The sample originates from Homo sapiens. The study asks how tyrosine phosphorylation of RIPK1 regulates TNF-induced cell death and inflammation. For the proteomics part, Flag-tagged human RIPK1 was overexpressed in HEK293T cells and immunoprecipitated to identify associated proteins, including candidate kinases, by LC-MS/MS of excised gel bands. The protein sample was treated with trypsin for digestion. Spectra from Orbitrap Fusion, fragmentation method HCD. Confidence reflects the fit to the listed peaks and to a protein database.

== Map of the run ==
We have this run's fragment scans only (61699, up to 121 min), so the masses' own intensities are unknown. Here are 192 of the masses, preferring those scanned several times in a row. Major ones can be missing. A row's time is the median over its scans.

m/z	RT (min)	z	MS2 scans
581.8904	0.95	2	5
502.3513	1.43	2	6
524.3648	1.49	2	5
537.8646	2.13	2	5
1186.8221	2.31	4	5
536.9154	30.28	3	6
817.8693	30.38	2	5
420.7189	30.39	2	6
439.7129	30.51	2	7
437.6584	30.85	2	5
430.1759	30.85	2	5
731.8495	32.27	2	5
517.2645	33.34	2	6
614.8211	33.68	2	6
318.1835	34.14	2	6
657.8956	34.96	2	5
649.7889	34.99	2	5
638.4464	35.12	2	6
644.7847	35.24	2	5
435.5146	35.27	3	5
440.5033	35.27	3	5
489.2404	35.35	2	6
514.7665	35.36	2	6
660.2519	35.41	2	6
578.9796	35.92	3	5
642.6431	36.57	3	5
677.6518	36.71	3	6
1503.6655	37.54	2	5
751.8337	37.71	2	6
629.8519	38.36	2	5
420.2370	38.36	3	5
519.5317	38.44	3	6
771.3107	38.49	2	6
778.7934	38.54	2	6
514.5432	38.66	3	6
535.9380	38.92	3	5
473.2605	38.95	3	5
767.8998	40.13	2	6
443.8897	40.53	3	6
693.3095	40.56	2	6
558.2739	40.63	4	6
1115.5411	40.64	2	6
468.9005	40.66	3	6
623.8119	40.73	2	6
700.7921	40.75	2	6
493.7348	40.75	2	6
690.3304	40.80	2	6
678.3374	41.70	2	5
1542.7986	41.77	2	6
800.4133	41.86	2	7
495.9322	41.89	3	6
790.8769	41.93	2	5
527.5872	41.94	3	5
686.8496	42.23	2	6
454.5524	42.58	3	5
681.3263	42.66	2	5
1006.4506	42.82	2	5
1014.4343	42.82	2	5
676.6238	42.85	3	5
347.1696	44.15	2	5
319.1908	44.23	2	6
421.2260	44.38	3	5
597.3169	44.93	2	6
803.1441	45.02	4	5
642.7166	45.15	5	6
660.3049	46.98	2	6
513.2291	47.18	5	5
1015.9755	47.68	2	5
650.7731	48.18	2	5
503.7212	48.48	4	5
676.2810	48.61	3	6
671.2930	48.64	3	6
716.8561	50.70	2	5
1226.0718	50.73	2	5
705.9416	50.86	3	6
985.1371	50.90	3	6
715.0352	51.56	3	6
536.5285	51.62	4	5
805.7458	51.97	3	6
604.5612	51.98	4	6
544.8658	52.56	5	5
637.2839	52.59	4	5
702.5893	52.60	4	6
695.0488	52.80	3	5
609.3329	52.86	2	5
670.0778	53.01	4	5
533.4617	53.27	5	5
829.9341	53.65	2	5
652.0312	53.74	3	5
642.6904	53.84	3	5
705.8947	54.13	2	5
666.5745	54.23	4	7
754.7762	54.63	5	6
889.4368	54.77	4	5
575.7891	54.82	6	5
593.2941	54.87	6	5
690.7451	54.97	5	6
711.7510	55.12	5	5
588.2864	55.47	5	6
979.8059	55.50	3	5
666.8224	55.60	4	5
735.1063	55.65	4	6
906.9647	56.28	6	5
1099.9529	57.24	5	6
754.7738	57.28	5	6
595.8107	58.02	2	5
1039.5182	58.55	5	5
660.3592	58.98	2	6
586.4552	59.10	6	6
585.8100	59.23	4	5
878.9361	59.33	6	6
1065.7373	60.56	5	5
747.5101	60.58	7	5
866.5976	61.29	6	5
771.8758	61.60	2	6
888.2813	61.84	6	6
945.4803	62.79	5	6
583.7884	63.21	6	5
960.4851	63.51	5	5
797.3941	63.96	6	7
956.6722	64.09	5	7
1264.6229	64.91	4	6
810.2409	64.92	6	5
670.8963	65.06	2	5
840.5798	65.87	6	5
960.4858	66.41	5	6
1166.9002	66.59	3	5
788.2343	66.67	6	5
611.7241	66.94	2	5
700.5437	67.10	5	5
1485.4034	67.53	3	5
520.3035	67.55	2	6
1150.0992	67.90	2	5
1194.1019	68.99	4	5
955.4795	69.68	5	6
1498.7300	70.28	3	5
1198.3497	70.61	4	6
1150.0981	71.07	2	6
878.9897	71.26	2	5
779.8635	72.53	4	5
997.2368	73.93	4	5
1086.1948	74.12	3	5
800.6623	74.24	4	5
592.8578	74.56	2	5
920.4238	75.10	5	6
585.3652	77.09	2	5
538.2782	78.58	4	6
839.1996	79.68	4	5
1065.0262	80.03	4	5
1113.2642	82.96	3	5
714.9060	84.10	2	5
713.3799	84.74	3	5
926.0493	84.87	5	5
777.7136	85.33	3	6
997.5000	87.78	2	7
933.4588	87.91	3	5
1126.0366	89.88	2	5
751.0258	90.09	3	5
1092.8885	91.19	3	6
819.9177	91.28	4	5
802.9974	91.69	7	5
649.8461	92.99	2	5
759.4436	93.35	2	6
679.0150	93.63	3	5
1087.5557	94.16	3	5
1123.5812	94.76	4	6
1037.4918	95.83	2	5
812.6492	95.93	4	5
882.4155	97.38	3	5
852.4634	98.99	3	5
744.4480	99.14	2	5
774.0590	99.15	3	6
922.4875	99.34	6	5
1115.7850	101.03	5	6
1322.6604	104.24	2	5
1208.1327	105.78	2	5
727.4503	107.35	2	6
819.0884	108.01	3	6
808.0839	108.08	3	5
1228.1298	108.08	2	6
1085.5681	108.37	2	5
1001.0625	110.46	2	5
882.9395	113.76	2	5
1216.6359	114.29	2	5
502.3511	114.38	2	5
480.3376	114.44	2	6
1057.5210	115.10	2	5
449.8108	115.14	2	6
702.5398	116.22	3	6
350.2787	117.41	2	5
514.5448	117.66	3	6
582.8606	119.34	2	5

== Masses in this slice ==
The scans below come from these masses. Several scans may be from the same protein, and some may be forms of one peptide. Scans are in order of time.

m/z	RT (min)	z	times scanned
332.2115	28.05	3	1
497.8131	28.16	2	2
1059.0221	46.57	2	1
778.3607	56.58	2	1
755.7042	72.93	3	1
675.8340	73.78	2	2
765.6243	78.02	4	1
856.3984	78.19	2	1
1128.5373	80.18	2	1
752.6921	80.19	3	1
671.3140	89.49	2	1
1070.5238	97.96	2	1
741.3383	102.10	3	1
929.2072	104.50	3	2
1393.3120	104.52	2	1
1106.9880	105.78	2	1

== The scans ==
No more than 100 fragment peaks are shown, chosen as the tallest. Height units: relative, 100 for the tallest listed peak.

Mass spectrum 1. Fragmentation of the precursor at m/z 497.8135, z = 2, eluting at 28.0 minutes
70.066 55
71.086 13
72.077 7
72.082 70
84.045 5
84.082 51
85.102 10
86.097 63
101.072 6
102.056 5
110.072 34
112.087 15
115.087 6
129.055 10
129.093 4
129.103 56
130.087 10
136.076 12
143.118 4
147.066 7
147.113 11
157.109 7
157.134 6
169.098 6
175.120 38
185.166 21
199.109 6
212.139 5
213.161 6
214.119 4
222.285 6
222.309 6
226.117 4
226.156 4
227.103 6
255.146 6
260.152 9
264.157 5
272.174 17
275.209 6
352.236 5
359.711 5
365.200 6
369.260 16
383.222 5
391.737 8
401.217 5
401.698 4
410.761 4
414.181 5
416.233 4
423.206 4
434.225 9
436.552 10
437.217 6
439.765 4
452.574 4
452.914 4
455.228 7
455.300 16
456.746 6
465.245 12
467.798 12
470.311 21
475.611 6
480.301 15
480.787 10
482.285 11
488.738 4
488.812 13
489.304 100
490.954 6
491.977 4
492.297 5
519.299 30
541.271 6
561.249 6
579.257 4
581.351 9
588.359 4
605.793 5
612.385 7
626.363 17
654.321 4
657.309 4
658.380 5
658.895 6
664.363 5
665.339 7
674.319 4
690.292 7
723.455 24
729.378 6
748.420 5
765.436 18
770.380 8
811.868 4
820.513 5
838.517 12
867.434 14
Peptide matches:
- VIREPKPR (confidence 75%)
Protein: Fatty acid synthase (FASN, P49327), if the peptide is right
Interpreted peaks:
immonium P	70.066
immonium V	72.082
immonium E-18	84.045
immonium K-17	84.082
immonium L/I	86.097
immonium E	102.056
immonium R-17	112.087
y1-18	157.109
y1	175.120
a2	185.166
internal EP-28	199.109
b2	213.161
internal PK	226.156
internal EP	227.103
y2-17	255.146
y2	272.174
b3-17	352.236
b3	369.260
y6-17^2	383.222
y6^2	391.737
b7^2	410.761
y7-17^2	439.765
b4-18	480.301
precursor-18^2	488.812
precursor-17^2	489.304
y5	626.363
b6	723.455
y6-17	765.436
b7	820.513

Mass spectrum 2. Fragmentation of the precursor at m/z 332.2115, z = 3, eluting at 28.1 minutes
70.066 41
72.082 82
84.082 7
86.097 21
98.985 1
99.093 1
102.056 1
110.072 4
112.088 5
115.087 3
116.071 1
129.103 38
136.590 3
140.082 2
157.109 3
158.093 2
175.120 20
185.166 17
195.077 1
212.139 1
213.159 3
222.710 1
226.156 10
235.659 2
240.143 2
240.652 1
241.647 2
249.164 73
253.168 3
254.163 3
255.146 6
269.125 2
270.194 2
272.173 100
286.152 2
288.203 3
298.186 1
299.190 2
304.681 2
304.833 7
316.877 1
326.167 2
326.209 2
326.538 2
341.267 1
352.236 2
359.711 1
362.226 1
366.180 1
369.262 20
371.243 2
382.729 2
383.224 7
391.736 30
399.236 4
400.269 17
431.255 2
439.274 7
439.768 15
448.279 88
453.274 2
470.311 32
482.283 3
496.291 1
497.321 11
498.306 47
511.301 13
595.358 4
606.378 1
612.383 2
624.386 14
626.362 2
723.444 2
Peptide matches:
- VIREPKPR (confidence 99%)
Protein: Fatty acid synthase (FASN, P49327)
Interpreted peaks:
immonium P	70.066
immonium V	72.082
immonium K-17	84.082
immonium L/I	86.097
immonium E	102.056
immonium R-17	112.088
y2^2	136.590
y1-18	157.109
y1-17	158.093
y1	175.120
a2	185.166
b2	213.159
internal PK	226.156
b4-18^2	240.652
y4^2	249.164
y2-18	254.163
y2-17	255.146
internal IR	270.194
y2	272.173
internal RE	286.152
b5^2	298.186
y7^3	299.190
y5-18^2	304.681
precursor-18^3	326.209
precursor-17^3	326.538
a3	341.267
b3-17	352.236
b3	369.262
y6-18^2	382.729
y6-17^2	383.224
y6^2	391.736
internal IRE	399.236
y3	400.269
y7-18^2	439.274
y7-17^2	439.768
y7^2	448.279
a4	470.311
internal IREP	496.291
y4	497.321
b4	498.306
internal REPK	511.301
b5	595.358
y5	626.362

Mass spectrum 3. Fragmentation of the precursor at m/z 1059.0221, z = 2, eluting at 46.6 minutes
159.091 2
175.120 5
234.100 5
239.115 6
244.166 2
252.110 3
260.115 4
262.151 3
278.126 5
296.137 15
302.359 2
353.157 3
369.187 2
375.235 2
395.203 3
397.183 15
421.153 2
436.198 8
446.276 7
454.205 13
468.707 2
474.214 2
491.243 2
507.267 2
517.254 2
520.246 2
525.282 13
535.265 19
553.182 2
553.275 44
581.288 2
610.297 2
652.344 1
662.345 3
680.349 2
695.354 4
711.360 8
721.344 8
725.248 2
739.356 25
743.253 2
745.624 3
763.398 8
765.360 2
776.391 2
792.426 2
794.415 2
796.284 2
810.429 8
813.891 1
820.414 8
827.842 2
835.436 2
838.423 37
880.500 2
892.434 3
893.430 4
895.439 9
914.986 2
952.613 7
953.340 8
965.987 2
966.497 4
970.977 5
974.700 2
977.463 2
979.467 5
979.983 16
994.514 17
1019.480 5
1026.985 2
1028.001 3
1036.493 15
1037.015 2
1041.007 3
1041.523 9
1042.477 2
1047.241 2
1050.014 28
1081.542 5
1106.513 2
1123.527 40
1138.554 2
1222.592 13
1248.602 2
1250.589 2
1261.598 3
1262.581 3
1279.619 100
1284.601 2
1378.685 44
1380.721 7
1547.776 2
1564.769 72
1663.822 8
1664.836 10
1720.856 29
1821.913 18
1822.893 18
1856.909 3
Peptide matches:
- GTHTGVWVGVSGSETSEALSR (confidence 99%)
Protein: Fatty acid synthase (FASN, P49327)
Interpreted peaks:
immonium W	159.091
y1	175.120
internal TH	239.115
y2	262.151
b3-18	278.126
b3	296.137
a4	369.187
y3	375.235
internal HTGV	395.203
b4	397.183
b5-18	436.198
y4	446.276
b5	454.205
a6	525.282
b6-18	535.265
b6	553.275
y6	662.345
a7	711.360
b7-18	721.344
b7	739.356
y7	763.398
a8	810.429
b8-18	820.414
b8	838.423
y8	892.434
b9	895.439
y19-18^2	970.977
y9	979.467
y19^2	979.983
b10	994.514
y10-17	1019.480
y10	1036.493
precursor-18^2	1050.014
b11	1081.542
y11-17	1106.513
y11	1123.527
b12	1138.554
y12	1222.592
y13-18	1261.598
y13-17	1262.581
y13	1279.619
y14	1378.685
y15	1564.769
y16	1663.822
y16 iso1	1664.836
y17	1720.856
y18	1821.913

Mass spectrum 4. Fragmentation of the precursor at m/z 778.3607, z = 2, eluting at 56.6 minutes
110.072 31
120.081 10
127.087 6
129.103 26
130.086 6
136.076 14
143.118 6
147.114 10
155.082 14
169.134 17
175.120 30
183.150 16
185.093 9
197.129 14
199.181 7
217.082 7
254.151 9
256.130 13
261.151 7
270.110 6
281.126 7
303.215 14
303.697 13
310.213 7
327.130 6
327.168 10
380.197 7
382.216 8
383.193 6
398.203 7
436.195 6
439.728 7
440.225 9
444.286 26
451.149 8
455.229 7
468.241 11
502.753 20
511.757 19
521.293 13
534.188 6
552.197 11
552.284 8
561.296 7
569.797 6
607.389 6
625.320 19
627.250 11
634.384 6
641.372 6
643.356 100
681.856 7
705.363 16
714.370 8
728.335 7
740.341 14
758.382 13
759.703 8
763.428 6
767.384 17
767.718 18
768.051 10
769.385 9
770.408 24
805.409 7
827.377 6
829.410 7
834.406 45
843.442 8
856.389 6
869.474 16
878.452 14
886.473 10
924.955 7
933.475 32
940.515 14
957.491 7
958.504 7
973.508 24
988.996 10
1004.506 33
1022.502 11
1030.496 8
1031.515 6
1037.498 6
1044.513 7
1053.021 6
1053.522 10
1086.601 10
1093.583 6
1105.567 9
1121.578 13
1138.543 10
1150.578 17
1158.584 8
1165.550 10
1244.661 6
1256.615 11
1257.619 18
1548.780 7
Peptide matches:
- AC[Trioxidation]LDTAVENM[Oxidation]PSLK (confidence 85%)
Protein: Fatty acid synthase (FASN, P49327)
Interpreted peaks:
y1-18	129.103
y1-17	130.086
y1	147.114
y4	444.286
b4	451.149
y9^2	502.753
b5-18	534.188
b5	552.197
y6	705.363
y7-64	770.408
y7	834.406
y8-64	869.474
y8	933.475
y9-64	940.515
y9	1004.506
y10	1105.567

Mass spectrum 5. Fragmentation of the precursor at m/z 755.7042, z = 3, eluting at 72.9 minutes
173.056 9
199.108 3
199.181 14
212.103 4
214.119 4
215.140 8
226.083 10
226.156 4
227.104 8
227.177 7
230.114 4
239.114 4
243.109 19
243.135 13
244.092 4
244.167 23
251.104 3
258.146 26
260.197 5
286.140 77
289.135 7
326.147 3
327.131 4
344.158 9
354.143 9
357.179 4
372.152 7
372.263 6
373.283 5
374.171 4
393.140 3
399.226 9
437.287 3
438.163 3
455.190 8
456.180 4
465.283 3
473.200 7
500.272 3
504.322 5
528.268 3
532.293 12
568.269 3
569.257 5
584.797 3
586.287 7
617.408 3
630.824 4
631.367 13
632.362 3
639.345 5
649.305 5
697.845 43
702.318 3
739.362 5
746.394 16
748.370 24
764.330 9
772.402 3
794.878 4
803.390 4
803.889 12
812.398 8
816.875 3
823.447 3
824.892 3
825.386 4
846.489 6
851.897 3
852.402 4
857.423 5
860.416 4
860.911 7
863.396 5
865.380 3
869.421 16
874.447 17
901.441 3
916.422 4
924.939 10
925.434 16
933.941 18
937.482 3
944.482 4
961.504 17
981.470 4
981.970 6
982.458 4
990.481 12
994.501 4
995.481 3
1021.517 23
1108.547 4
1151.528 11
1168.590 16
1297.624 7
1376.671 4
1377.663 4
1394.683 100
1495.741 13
Peptide matches:
- DGLLENQTPEFFQDVC[Carbamidomethyl]KPK (confidence 99%)
Protein: Fatty acid synthase (FASN, P49327)
Interpreted peaks:
b2	173.056
internal TP	199.108
internal LL-28	199.181
internal QT-18	212.103
internal LE-28	215.140
internal EN-18	226.083
y2-18	226.156
internal PE	227.104
internal LL	227.177
internal QT	230.114
internal NQ	243.109
internal LE	243.135
internal EN	244.092
y2	244.167
a3	258.146
b3	286.140
internal C[Carbamidomethyl]K	289.135
internal NQT-18	326.147
internal NQT	344.158
internal ENQ-18	354.143
internal LEN	357.179
internal ENQ	372.152
y3	372.263
internal PEF	374.171
b4	399.226
internal ENQT	473.200
a5	500.272
b5	528.268
y4	532.293
y9^2	584.797
y5	631.367
internal PEFFQ	649.305
y11^2	697.845
y12-18^2	739.362
y6	746.394
y12^2	748.370
internal PEFFQD	764.330
y13-18^2	803.390
y13-17^2	803.889
y13^2	812.398
y7-17	857.423
y14-18^2	860.416
y14-17^2	860.911
y14^2	869.421
y7	874.447
y15-18^2	924.939
y15-17^2	925.434
y15^2	933.941
y16-18^2	981.470
y16-17^2	981.970
y16^2	990.481
y8	1021.517
y9	1168.590
y10	1297.624
y11-18	1376.671
y11-17	1377.663
y11	1394.683
y12	1495.741

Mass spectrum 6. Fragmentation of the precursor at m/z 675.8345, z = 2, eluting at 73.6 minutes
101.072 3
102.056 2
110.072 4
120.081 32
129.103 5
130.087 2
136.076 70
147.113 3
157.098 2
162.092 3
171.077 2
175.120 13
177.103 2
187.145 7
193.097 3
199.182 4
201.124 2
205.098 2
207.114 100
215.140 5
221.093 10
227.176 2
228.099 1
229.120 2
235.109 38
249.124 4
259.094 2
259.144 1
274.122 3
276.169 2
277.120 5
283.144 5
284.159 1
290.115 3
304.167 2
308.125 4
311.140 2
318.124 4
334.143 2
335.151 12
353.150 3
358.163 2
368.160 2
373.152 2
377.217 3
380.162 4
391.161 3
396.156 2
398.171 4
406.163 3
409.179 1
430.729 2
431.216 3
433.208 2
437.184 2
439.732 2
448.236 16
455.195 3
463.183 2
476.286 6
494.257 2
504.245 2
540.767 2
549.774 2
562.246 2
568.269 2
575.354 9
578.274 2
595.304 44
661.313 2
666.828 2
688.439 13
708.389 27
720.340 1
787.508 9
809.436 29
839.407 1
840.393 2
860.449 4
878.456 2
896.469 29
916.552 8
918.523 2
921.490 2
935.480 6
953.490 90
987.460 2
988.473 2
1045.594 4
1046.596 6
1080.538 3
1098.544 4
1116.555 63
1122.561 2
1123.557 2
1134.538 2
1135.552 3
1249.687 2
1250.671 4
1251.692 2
Peptide matches:
- SFYGSTLFLC[Carbamidomethyl]R (confidence 99%)
Protein: Fatty acid synthase (FASN, P49327)
Interpreted peaks:
immonium F	120.081
immonium Y	136.076
y1	175.120
internal TL-28	187.145
internal YG-28	193.097
a2	207.114
internal TL	215.140
internal YG	221.093
b2	235.109
internal LC[Carbamidomethyl]	274.122
internal FY-28	283.144
internal YGS-18	290.115
internal YGS	308.125
internal FY	311.140
y2-17	318.124
y2	335.151
internal FYG	368.160
b3-18	380.162
b3	398.171
b4-18	437.184
y7-18^2	439.732
y3	448.236
b4	455.195
y9-18^2	549.774
y4-17	578.274
y4	595.304
precursor-18^2	666.828
y5	708.389
y6	809.436
y7-18	878.456
y7	896.469
y8-18	935.480
y8	953.490
y9-18	1098.544
y9	1116.555

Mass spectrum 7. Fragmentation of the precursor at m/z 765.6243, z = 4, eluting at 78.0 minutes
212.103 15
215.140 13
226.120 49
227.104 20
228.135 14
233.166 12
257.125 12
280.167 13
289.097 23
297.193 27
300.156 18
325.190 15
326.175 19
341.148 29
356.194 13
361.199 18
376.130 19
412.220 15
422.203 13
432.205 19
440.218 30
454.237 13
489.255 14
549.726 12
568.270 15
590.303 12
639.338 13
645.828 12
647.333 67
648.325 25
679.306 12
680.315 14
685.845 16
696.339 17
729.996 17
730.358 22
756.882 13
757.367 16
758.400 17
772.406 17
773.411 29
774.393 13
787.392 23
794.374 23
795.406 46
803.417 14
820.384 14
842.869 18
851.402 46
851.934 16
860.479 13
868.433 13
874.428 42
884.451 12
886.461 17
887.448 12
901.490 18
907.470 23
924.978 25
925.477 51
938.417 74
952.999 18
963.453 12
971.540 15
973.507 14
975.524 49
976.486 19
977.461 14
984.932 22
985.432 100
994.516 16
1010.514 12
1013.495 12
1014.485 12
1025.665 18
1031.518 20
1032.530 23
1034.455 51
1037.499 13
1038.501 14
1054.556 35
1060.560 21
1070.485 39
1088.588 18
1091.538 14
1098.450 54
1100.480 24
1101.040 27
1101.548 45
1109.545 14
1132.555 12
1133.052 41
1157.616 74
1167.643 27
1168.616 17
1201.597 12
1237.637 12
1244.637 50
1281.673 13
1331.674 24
Peptide matches:
- GGPEVQQVPAGERPLWFIC[Carbamidomethyl]SGM[Oxidation]GTQWR (confidence 99%)
Protein: Fatty acid synthase (FASN, P49327)
Interpreted peaks:
b3	212.103
internal PAG	226.120
internal QVP	325.190
internal PEV	326.175
b4	341.148
internal VQQ	356.194
y2	361.199
a5	412.220
b5-18	422.203
b5	440.218
y3	489.255
y9^2	549.726
b6	568.270
y4	590.303
y5	647.333
b7-17	679.306
b7	696.339
b15^2	758.400
y7-64	787.392
y6	794.374
b8	795.406
y13-18^2	820.384
b9-18	874.428
b17^2	924.978
b17^2 iso1	925.477
y8	938.417
y9-64	1034.455
y9	1098.450
y19-64^2	1101.040
y19-64^2 iso1	1101.548
y19^2	1133.052

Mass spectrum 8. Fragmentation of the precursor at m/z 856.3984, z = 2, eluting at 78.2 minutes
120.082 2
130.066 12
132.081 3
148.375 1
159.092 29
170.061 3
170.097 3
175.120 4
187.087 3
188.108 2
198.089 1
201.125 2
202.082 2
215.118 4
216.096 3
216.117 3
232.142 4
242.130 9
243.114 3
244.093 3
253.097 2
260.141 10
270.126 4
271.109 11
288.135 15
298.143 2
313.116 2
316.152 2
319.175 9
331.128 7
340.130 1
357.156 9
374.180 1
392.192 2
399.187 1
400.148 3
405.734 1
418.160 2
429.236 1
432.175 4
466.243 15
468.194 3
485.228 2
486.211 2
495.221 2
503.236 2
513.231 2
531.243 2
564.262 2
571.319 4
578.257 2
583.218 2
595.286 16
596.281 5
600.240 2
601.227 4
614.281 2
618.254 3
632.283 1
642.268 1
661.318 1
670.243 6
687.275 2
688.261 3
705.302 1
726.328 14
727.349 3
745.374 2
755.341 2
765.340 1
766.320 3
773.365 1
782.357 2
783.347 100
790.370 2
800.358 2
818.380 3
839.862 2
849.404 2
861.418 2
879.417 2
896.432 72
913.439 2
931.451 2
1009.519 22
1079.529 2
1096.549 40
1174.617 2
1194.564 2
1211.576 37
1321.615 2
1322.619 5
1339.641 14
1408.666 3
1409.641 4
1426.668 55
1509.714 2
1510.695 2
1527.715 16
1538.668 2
Peptide matches: unknown

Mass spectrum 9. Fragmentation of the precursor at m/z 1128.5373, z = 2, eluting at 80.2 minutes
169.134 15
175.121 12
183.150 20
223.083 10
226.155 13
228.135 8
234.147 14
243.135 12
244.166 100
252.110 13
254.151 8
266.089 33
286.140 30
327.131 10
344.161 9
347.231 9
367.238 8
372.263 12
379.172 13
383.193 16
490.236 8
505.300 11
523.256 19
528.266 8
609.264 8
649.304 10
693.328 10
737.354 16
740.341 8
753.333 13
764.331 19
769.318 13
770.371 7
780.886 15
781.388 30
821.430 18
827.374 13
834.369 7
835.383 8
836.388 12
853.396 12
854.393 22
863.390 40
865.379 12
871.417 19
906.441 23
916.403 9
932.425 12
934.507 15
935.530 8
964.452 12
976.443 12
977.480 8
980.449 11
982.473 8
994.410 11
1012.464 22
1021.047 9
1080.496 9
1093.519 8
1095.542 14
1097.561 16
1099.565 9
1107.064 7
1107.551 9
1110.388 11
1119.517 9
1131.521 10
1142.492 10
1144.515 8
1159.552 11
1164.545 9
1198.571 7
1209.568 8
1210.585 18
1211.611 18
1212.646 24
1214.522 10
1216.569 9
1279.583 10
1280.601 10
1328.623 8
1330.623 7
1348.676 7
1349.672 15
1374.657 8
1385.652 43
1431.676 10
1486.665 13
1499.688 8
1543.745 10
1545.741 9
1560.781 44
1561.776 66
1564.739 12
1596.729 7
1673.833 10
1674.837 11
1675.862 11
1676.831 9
Compared with scan 5, the neutral mass is about 9.03 Da lighter. Shared peaks include scan 5's b3, b5, y2 and y3. Moved by the same mass: that scan's y4 to 523.256, y6 to 737.354, y8 to 1012.464, y9 to 1159.552, y11 to 1385.652.
Peptide matches:
- DGLLENQTPEFFQDVC[Trioxidation]KPK (confidence 90%)
Protein: Fatty acid synthase (FASN, P49327)
Interpreted peaks:
y2-18	226.155
y2	244.166
b3	286.140
y3	372.263
y4	523.256
b5	528.266
internal PEFFQ	649.304
y11^2	693.328
y6	737.354
b7-17	753.333
internal PEFFQD	764.331
b7	770.371
b8-18	853.396
b8-17	854.393
b8	871.417
y8	1012.464
b10-17	1080.496
precursor-18^2	1119.517
y9	1159.552
y11	1385.652
y12	1486.665
y13-18	1596.729

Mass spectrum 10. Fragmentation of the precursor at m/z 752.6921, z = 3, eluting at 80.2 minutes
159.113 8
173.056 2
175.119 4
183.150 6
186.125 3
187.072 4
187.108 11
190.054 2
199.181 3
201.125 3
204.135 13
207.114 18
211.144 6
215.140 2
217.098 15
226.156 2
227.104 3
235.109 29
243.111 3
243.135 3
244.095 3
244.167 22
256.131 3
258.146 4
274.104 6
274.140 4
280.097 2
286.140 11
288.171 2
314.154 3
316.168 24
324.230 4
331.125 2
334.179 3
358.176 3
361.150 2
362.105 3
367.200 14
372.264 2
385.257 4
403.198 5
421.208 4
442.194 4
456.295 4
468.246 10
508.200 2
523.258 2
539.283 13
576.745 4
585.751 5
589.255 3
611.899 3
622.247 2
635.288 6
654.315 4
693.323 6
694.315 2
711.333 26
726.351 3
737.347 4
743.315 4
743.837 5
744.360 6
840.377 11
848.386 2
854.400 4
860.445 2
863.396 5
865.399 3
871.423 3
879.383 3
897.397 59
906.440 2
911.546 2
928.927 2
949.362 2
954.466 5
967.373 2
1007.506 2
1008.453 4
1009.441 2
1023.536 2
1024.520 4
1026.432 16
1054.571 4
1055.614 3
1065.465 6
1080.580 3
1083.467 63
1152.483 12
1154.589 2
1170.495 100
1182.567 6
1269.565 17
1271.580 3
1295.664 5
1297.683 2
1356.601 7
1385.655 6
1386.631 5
Peptide matches:
- DGLLENQTPEFFQDVC[Trioxidation]KPK (confidence 40%)
Protein: Fatty acid synthase (FASN, P49327), if the peptide is right
Interpreted peaks:
b2	173.056
y2-18	226.156
y2	244.167
a3	258.146
b3	286.140
y3	372.264
y4	523.258
y11^2	693.323
y6	737.347
y12^2	743.837
y7-17	848.386
b8-17	854.400
y7	865.399
b8	871.423
y10-17	1271.580
y11	1385.655

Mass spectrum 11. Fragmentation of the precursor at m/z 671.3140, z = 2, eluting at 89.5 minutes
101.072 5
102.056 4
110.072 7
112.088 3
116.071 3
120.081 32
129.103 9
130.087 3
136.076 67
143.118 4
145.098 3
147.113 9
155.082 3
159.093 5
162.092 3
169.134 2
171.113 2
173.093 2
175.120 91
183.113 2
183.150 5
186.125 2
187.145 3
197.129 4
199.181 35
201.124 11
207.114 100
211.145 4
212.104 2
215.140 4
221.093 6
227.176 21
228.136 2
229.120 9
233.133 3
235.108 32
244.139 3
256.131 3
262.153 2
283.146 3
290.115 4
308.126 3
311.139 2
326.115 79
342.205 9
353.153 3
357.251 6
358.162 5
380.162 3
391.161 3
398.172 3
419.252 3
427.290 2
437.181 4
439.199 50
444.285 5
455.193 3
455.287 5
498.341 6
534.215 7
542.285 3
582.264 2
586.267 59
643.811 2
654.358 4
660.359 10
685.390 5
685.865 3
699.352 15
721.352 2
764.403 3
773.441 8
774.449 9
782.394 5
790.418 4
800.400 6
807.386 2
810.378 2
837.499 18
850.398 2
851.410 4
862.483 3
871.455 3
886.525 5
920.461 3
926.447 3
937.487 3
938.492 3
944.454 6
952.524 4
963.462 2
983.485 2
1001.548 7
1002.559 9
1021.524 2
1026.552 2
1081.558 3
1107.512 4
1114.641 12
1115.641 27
Compared with scan 6, this peptide measures about 9.04 Da lighter. Shared peaks include scan 6's b2, b3, b4 and y1. Moved by the same mass: that scan's y2 to 326.115, y3 to 439.199, y4 to 586.267, y5 to 699.352, y6 to 800.400.
Peptide matches:
- SFYGSTLFLC[Trioxidation]R (confidence 90%)
Protein: Fatty acid synthase (FASN, P49327)
Interpreted peaks:
immonium R-17	112.088
immonium F	120.081
immonium Y	136.076
y1	175.120
internal TL-28	187.145
internal TL-18	197.129
a2	207.114
internal TL	215.140
internal YG	221.093
b2	235.108
internal FY-28	283.146
internal YGS-18	290.115
internal YGS	308.126
internal FY	311.139
y2	326.115
b3-18	380.162
b3	398.172
b4-18	437.181
y3	439.199
b4	455.193
y4	586.267
y5	699.352
y6-18	782.394
y6	800.400
y8-18	926.447
y8	944.454
y9	1107.512

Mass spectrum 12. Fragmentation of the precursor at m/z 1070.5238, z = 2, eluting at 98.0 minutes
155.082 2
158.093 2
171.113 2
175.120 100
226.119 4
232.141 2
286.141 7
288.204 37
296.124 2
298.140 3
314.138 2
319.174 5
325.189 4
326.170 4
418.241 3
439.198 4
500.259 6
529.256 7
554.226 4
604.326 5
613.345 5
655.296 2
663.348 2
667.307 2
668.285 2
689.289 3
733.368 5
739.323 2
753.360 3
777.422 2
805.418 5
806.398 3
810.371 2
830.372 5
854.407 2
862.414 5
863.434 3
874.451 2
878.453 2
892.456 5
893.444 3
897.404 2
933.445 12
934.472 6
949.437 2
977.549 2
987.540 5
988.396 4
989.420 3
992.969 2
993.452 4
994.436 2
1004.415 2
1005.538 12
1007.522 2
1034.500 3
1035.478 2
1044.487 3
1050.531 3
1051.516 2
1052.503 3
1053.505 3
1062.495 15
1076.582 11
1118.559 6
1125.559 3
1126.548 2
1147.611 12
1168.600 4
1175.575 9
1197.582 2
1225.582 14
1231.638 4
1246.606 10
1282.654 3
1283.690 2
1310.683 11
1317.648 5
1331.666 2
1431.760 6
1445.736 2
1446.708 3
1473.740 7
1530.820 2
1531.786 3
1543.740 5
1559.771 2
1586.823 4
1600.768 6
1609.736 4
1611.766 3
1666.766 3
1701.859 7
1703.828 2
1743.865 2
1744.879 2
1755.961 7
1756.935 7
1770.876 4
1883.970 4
Peptide matches:
- AAPLDSIHSLAAYYIDC[Trioxidation]IR (confidence 90%)
Protein: Fatty acid synthase (FASN, P49327)
Interpreted peaks:
y1-17	158.093
y1	175.120
y2	288.204
internal PLD	326.170
y3	439.198
y4	554.226
internal PLDSIH	663.348
y5	667.307
a8	777.422
b8	805.418
y6	830.372
b9-18	874.451
b9	892.456
a10	977.549
b10-18	987.540
b10	1005.538
b11	1076.582
b12	1147.611
b13	1310.683
b14	1473.740
b15	1586.823
b16	1701.859

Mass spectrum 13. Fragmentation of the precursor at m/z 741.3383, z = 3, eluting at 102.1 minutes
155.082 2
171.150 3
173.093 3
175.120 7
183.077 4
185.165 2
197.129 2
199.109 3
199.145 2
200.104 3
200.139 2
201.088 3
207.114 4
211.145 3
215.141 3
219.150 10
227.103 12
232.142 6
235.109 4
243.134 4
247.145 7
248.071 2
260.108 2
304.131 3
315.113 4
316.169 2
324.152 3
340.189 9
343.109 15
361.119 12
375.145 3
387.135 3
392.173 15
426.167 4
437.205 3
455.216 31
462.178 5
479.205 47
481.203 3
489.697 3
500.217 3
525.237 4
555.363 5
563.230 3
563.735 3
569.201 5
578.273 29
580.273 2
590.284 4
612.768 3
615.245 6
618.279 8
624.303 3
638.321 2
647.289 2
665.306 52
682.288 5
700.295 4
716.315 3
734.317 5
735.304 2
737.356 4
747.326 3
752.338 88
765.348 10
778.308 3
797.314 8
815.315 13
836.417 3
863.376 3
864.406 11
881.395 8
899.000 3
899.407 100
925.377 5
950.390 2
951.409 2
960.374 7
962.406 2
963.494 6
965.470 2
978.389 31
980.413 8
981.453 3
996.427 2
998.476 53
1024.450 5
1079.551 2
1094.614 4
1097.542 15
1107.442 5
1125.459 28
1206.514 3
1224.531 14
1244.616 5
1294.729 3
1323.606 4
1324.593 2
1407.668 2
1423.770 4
Peptide matches:
- EAC[Carbamidomethyl]PELDYFVVFSSVSC[Carbamidomethyl]GR (confidence 99%)
Protein: Fatty acid synthase (FASN, P49327)
Interpreted peaks:
internal VV-28	171.150
a2	173.093
y1	175.120
b2-18	183.077
internal PE-28	199.109
internal VV	199.145
b2	201.088
internal FS-28	207.114
internal EL-28	215.141
internal FV-28	219.150
internal PE	227.103
y2	232.142
internal FS	235.109
internal EL	243.134
internal FV	247.145
internal SC[Carbamidomethyl]	248.071
y6-18^2	324.152
internal PEL	340.189
b3-18	343.109
b3	361.119
y3-17	375.145
internal C[Carbamidomethyl]PE	387.135
y3	392.173
internal DYF	426.167
internal PELD	455.216
y4-17	462.178
y4	479.205
internal C[Carbamidomethyl]PEL	500.217
internal DYFV	525.237
b5-18	569.201
y5	578.273
internal PELDY	618.279
y6-18	647.289
y6	665.306
b6-18	682.288
b6	700.295
y7	752.338
internal PELDYF	765.348
b7-18	797.314
y8-18	881.395
y8	899.407
a8	950.390
b8-18	960.374
b8	978.389
y9-17	981.453
y9	998.476
y10	1097.542
b9-18	1107.442
b9	1125.459
b10-18	1206.514
b10	1224.531
y11	1244.616
b11	1323.606
y12	1407.668

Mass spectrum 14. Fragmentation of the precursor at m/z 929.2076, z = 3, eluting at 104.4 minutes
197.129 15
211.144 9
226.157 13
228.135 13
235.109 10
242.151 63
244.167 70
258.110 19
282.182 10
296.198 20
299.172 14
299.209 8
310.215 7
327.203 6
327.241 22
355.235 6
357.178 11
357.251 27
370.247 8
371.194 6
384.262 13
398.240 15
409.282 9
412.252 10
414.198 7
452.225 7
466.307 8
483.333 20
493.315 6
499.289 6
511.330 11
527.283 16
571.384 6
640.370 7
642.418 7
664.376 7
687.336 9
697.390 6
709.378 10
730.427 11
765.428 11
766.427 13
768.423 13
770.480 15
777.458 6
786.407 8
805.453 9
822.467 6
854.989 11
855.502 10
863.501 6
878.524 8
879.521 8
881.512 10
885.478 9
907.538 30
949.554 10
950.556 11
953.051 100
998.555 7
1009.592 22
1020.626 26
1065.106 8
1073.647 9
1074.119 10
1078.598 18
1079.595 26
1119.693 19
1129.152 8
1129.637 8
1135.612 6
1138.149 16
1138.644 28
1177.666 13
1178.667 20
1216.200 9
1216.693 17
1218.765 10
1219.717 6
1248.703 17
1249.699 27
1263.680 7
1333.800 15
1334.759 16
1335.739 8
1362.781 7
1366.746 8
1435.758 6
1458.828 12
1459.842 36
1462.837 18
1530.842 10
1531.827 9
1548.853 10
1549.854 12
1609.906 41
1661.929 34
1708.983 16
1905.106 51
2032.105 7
Peptide matches:
- ALGLGVEQLPVVFEDVVLHQATILPK (confidence 99%)
Protein: Fatty acid synthase (FASN, P49327)
Interpreted peaks:
internal PV	197.129
internal LP	211.144
y2-18	226.157
internal GLG	228.135
b3	242.151
y2	244.167
internal EQ	258.110
internal PVV	296.198
internal LPV	310.215
internal GLGV	327.203
a4	327.241
b4	355.235
internal VEQ	357.178
y3	357.251
internal EQL	371.194
a5	384.262
internal LPVV	409.282
b5	412.252
internal GVEQ	414.198
a6	483.333
b6-18	493.315
b6	511.330
y5	571.384
b7	640.370
y6	642.418
internal PVVFED	687.336
b8	768.423
y7	770.480
y14^2	805.453
y15^2	854.989
b9-18	863.501
b9	881.512
y8	907.538
y17^2	953.051
y18^2	1009.592
y9	1020.626
y19-17^2	1065.106
y10	1119.693
y20-18^2	1129.152
y20-17^2	1129.637
y20^2	1138.149
y20^2 iso1	1138.644
y21-18^2	1178.667
y22^2	1216.200
y22^2 iso1	1216.693
y11	1218.765
y12	1333.800
y13	1462.837
y14	1609.906
y15	1708.983
y17	1905.106

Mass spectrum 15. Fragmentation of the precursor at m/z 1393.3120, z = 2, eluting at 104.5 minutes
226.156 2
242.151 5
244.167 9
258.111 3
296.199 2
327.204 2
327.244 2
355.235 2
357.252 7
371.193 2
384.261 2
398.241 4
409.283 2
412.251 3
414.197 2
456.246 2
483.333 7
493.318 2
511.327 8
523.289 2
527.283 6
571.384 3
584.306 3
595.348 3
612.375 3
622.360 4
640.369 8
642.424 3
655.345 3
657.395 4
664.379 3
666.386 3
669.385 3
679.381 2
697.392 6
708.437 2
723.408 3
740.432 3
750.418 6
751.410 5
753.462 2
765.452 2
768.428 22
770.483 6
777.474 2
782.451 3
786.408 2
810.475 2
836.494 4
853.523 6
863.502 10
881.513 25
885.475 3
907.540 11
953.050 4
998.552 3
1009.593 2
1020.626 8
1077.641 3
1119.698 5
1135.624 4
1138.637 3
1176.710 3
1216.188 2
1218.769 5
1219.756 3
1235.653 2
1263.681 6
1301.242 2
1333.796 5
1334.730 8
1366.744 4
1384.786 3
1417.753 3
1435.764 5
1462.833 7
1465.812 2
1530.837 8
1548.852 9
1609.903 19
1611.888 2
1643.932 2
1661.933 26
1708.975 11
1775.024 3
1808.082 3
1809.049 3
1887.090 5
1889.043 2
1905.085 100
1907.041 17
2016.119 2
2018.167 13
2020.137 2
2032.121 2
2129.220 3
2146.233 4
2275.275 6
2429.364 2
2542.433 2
The same neutral mass as scan 14, in a different charge state and at about the same time. The peaks in common include scan 14's y12, y13, y14, y15, y17, y17^2, y18^2 and y22^2.
Peptide matches:
- ALGLGVEQLPVVFEDVVLHQATILPK (confidence 99%)
Protein: Fatty acid synthase (FASN, P49327)
Interpreted peaks:
y2-18	226.156
b3	242.151
y2	244.167
internal EQ	258.111
internal PVV	296.199
internal GLGV	327.204
b4	355.235
y3	357.252
internal EQL	371.193
internal LPVV	409.283
internal GVEQ	414.197
a6	483.333
b6-18	493.318
b6	511.327
y5	571.384
a7	612.375
b7-18	622.360
b7	640.369
y6	642.424
y13-17^2	723.408
a8	740.432
b8-18	750.418
b8-17	751.410
y7-17	753.462
b8	768.428
y7	770.483
a9	853.523
b9-18	863.502
b9	881.513
y8	907.540
y17^2	953.050
y18^2	1009.593
y9	1020.626
b11	1077.641
y10	1119.698
b12	1176.710
y22^2	1216.188
y11	1218.769
y24^2	1301.242
y12	1333.796
precursor-17^2	1384.786
y13	1462.833
y14	1609.903
y15	1708.975
y17-18	1887.090
y17	1905.085
b19	2016.119
y18	2018.167
y19-17	2129.220
y19	2146.233
y20	2275.275
b23	2429.364
b24	2542.433

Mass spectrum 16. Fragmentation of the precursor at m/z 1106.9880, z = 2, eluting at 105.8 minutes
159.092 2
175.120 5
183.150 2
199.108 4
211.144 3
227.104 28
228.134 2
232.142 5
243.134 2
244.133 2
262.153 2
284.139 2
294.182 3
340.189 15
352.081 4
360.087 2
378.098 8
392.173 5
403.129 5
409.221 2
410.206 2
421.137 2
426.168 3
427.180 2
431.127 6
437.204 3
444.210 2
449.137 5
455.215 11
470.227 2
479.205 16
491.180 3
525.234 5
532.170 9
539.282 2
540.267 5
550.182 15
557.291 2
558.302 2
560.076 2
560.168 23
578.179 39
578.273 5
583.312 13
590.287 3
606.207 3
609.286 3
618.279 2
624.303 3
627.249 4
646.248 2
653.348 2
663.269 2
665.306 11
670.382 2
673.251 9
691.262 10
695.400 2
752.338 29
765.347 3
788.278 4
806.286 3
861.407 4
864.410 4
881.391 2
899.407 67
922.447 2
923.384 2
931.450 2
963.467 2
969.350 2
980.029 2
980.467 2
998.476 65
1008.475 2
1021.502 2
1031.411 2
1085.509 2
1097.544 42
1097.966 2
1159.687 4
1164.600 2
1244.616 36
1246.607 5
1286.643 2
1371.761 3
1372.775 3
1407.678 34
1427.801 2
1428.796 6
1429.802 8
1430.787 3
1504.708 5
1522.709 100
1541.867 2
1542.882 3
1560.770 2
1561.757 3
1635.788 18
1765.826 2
Relative to scan 13, the neutral mass is about 9.03 Da lighter. Shared peaks include scan 13's y5, y6, y7, y8, y9, y10, y11 and y12. Shifted by that mass: that scan's b3 to 352.081, b6 to 691.262, b8 to 969.350.
Peptide matches:
- EAC[Trioxidation]PELDYFVVFSSVSC[Carbamidomethyl]GR (confidence 85%)
Protein: Fatty acid synthase (FASN, P49327)
Interpreted peaks:
y1	175.120
internal PE-28	199.108
internal PE	227.104
y2	232.142
internal EL	243.134
internal PEL	340.189
b3	352.081
internal C[Trioxidation]PE-18	360.087
internal C[Trioxidation]PE	378.098
y3	392.173
internal YFV	410.206
internal DYF	426.168
b4-18	431.127
b4	449.137
internal PELD	455.215
y4	479.205
internal C[Trioxidation]PEL	491.180
internal DYFV	525.234
y10-18^2	540.267
a5	550.182
b5-18	560.168
b5	578.179
y5	578.273
internal PELDY	618.279
a6	663.269
y6	665.306
b6-18	673.251
b6	691.262
y7	752.338
internal PELDYF	765.347
b7-18	788.278
b7	806.286
y8-18	881.391
y8	899.407
y16-18^2	922.447
y16^2	931.450
b8	969.350
y9-18	980.467
y9	998.476
y10	1097.544
y11	1244.616
y12	1407.678
y13-18	1504.708
y13	1522.709
y14	1635.788

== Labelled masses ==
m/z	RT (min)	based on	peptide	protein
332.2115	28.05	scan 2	VIREPKPR	FASN
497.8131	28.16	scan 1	VIREPKPR (uncertain)	FASN, if the peptide is right
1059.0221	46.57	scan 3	GTHTGVWVGVSGSETSEALSR	FASN
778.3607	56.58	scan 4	AC[Trioxidation]LDTAVENM[Oxidation]PSLK	FASN
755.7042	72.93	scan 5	DGLLENQTPEFFQDVC[Carbamidomethyl]KPK	FASN
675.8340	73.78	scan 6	SFYGSTLFLC[Carbamidomethyl]R	FASN
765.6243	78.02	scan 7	GGPEVQQVPAGERPLWFIC[Carbamidomethyl]SGM[Oxidation]GTQWR	FASN
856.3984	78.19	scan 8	no label	-
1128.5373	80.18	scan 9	DGLLENQTPEFFQDVC[Trioxidation]KPK	FASN
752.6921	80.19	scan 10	DGLLENQTPEFFQDVC[Trioxidation]KPK (only a guess)	FASN, if the peptide is right
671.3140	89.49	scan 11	SFYGSTLFLC[Trioxidation]R	FASN
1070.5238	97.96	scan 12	AAPLDSIHSLAAYYIDC[Trioxidation]IR	FASN
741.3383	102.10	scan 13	EAC[Carbamidomethyl]PELDYFVVFSSVSC[Carbamidomethyl]GR	FASN
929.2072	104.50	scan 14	ALGLGVEQLPVVFEDVVLHQATILPK	FASN
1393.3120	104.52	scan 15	ALGLGVEQLPVVFEDVVLHQATILPK	FASN
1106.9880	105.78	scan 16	EAC[Trioxidation]PELDYFVVFSSVSC[Carbamidomethyl]GR	FASN

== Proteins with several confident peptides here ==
- Scans 2, 3, 4, 5, 6, 7, 9, 11, 12, 13, 14, 15 and 16: 9 peptides of Fatty acid synthase (FASN, P49327). These scans cover residues 102-122, 478-504, 701-708, 902-927, 1226-1239, 1394-1404, 1977-1995, 2008-2026 and 2276-2294 of its 2511 residues. Scans 1 and 10 may belong here too.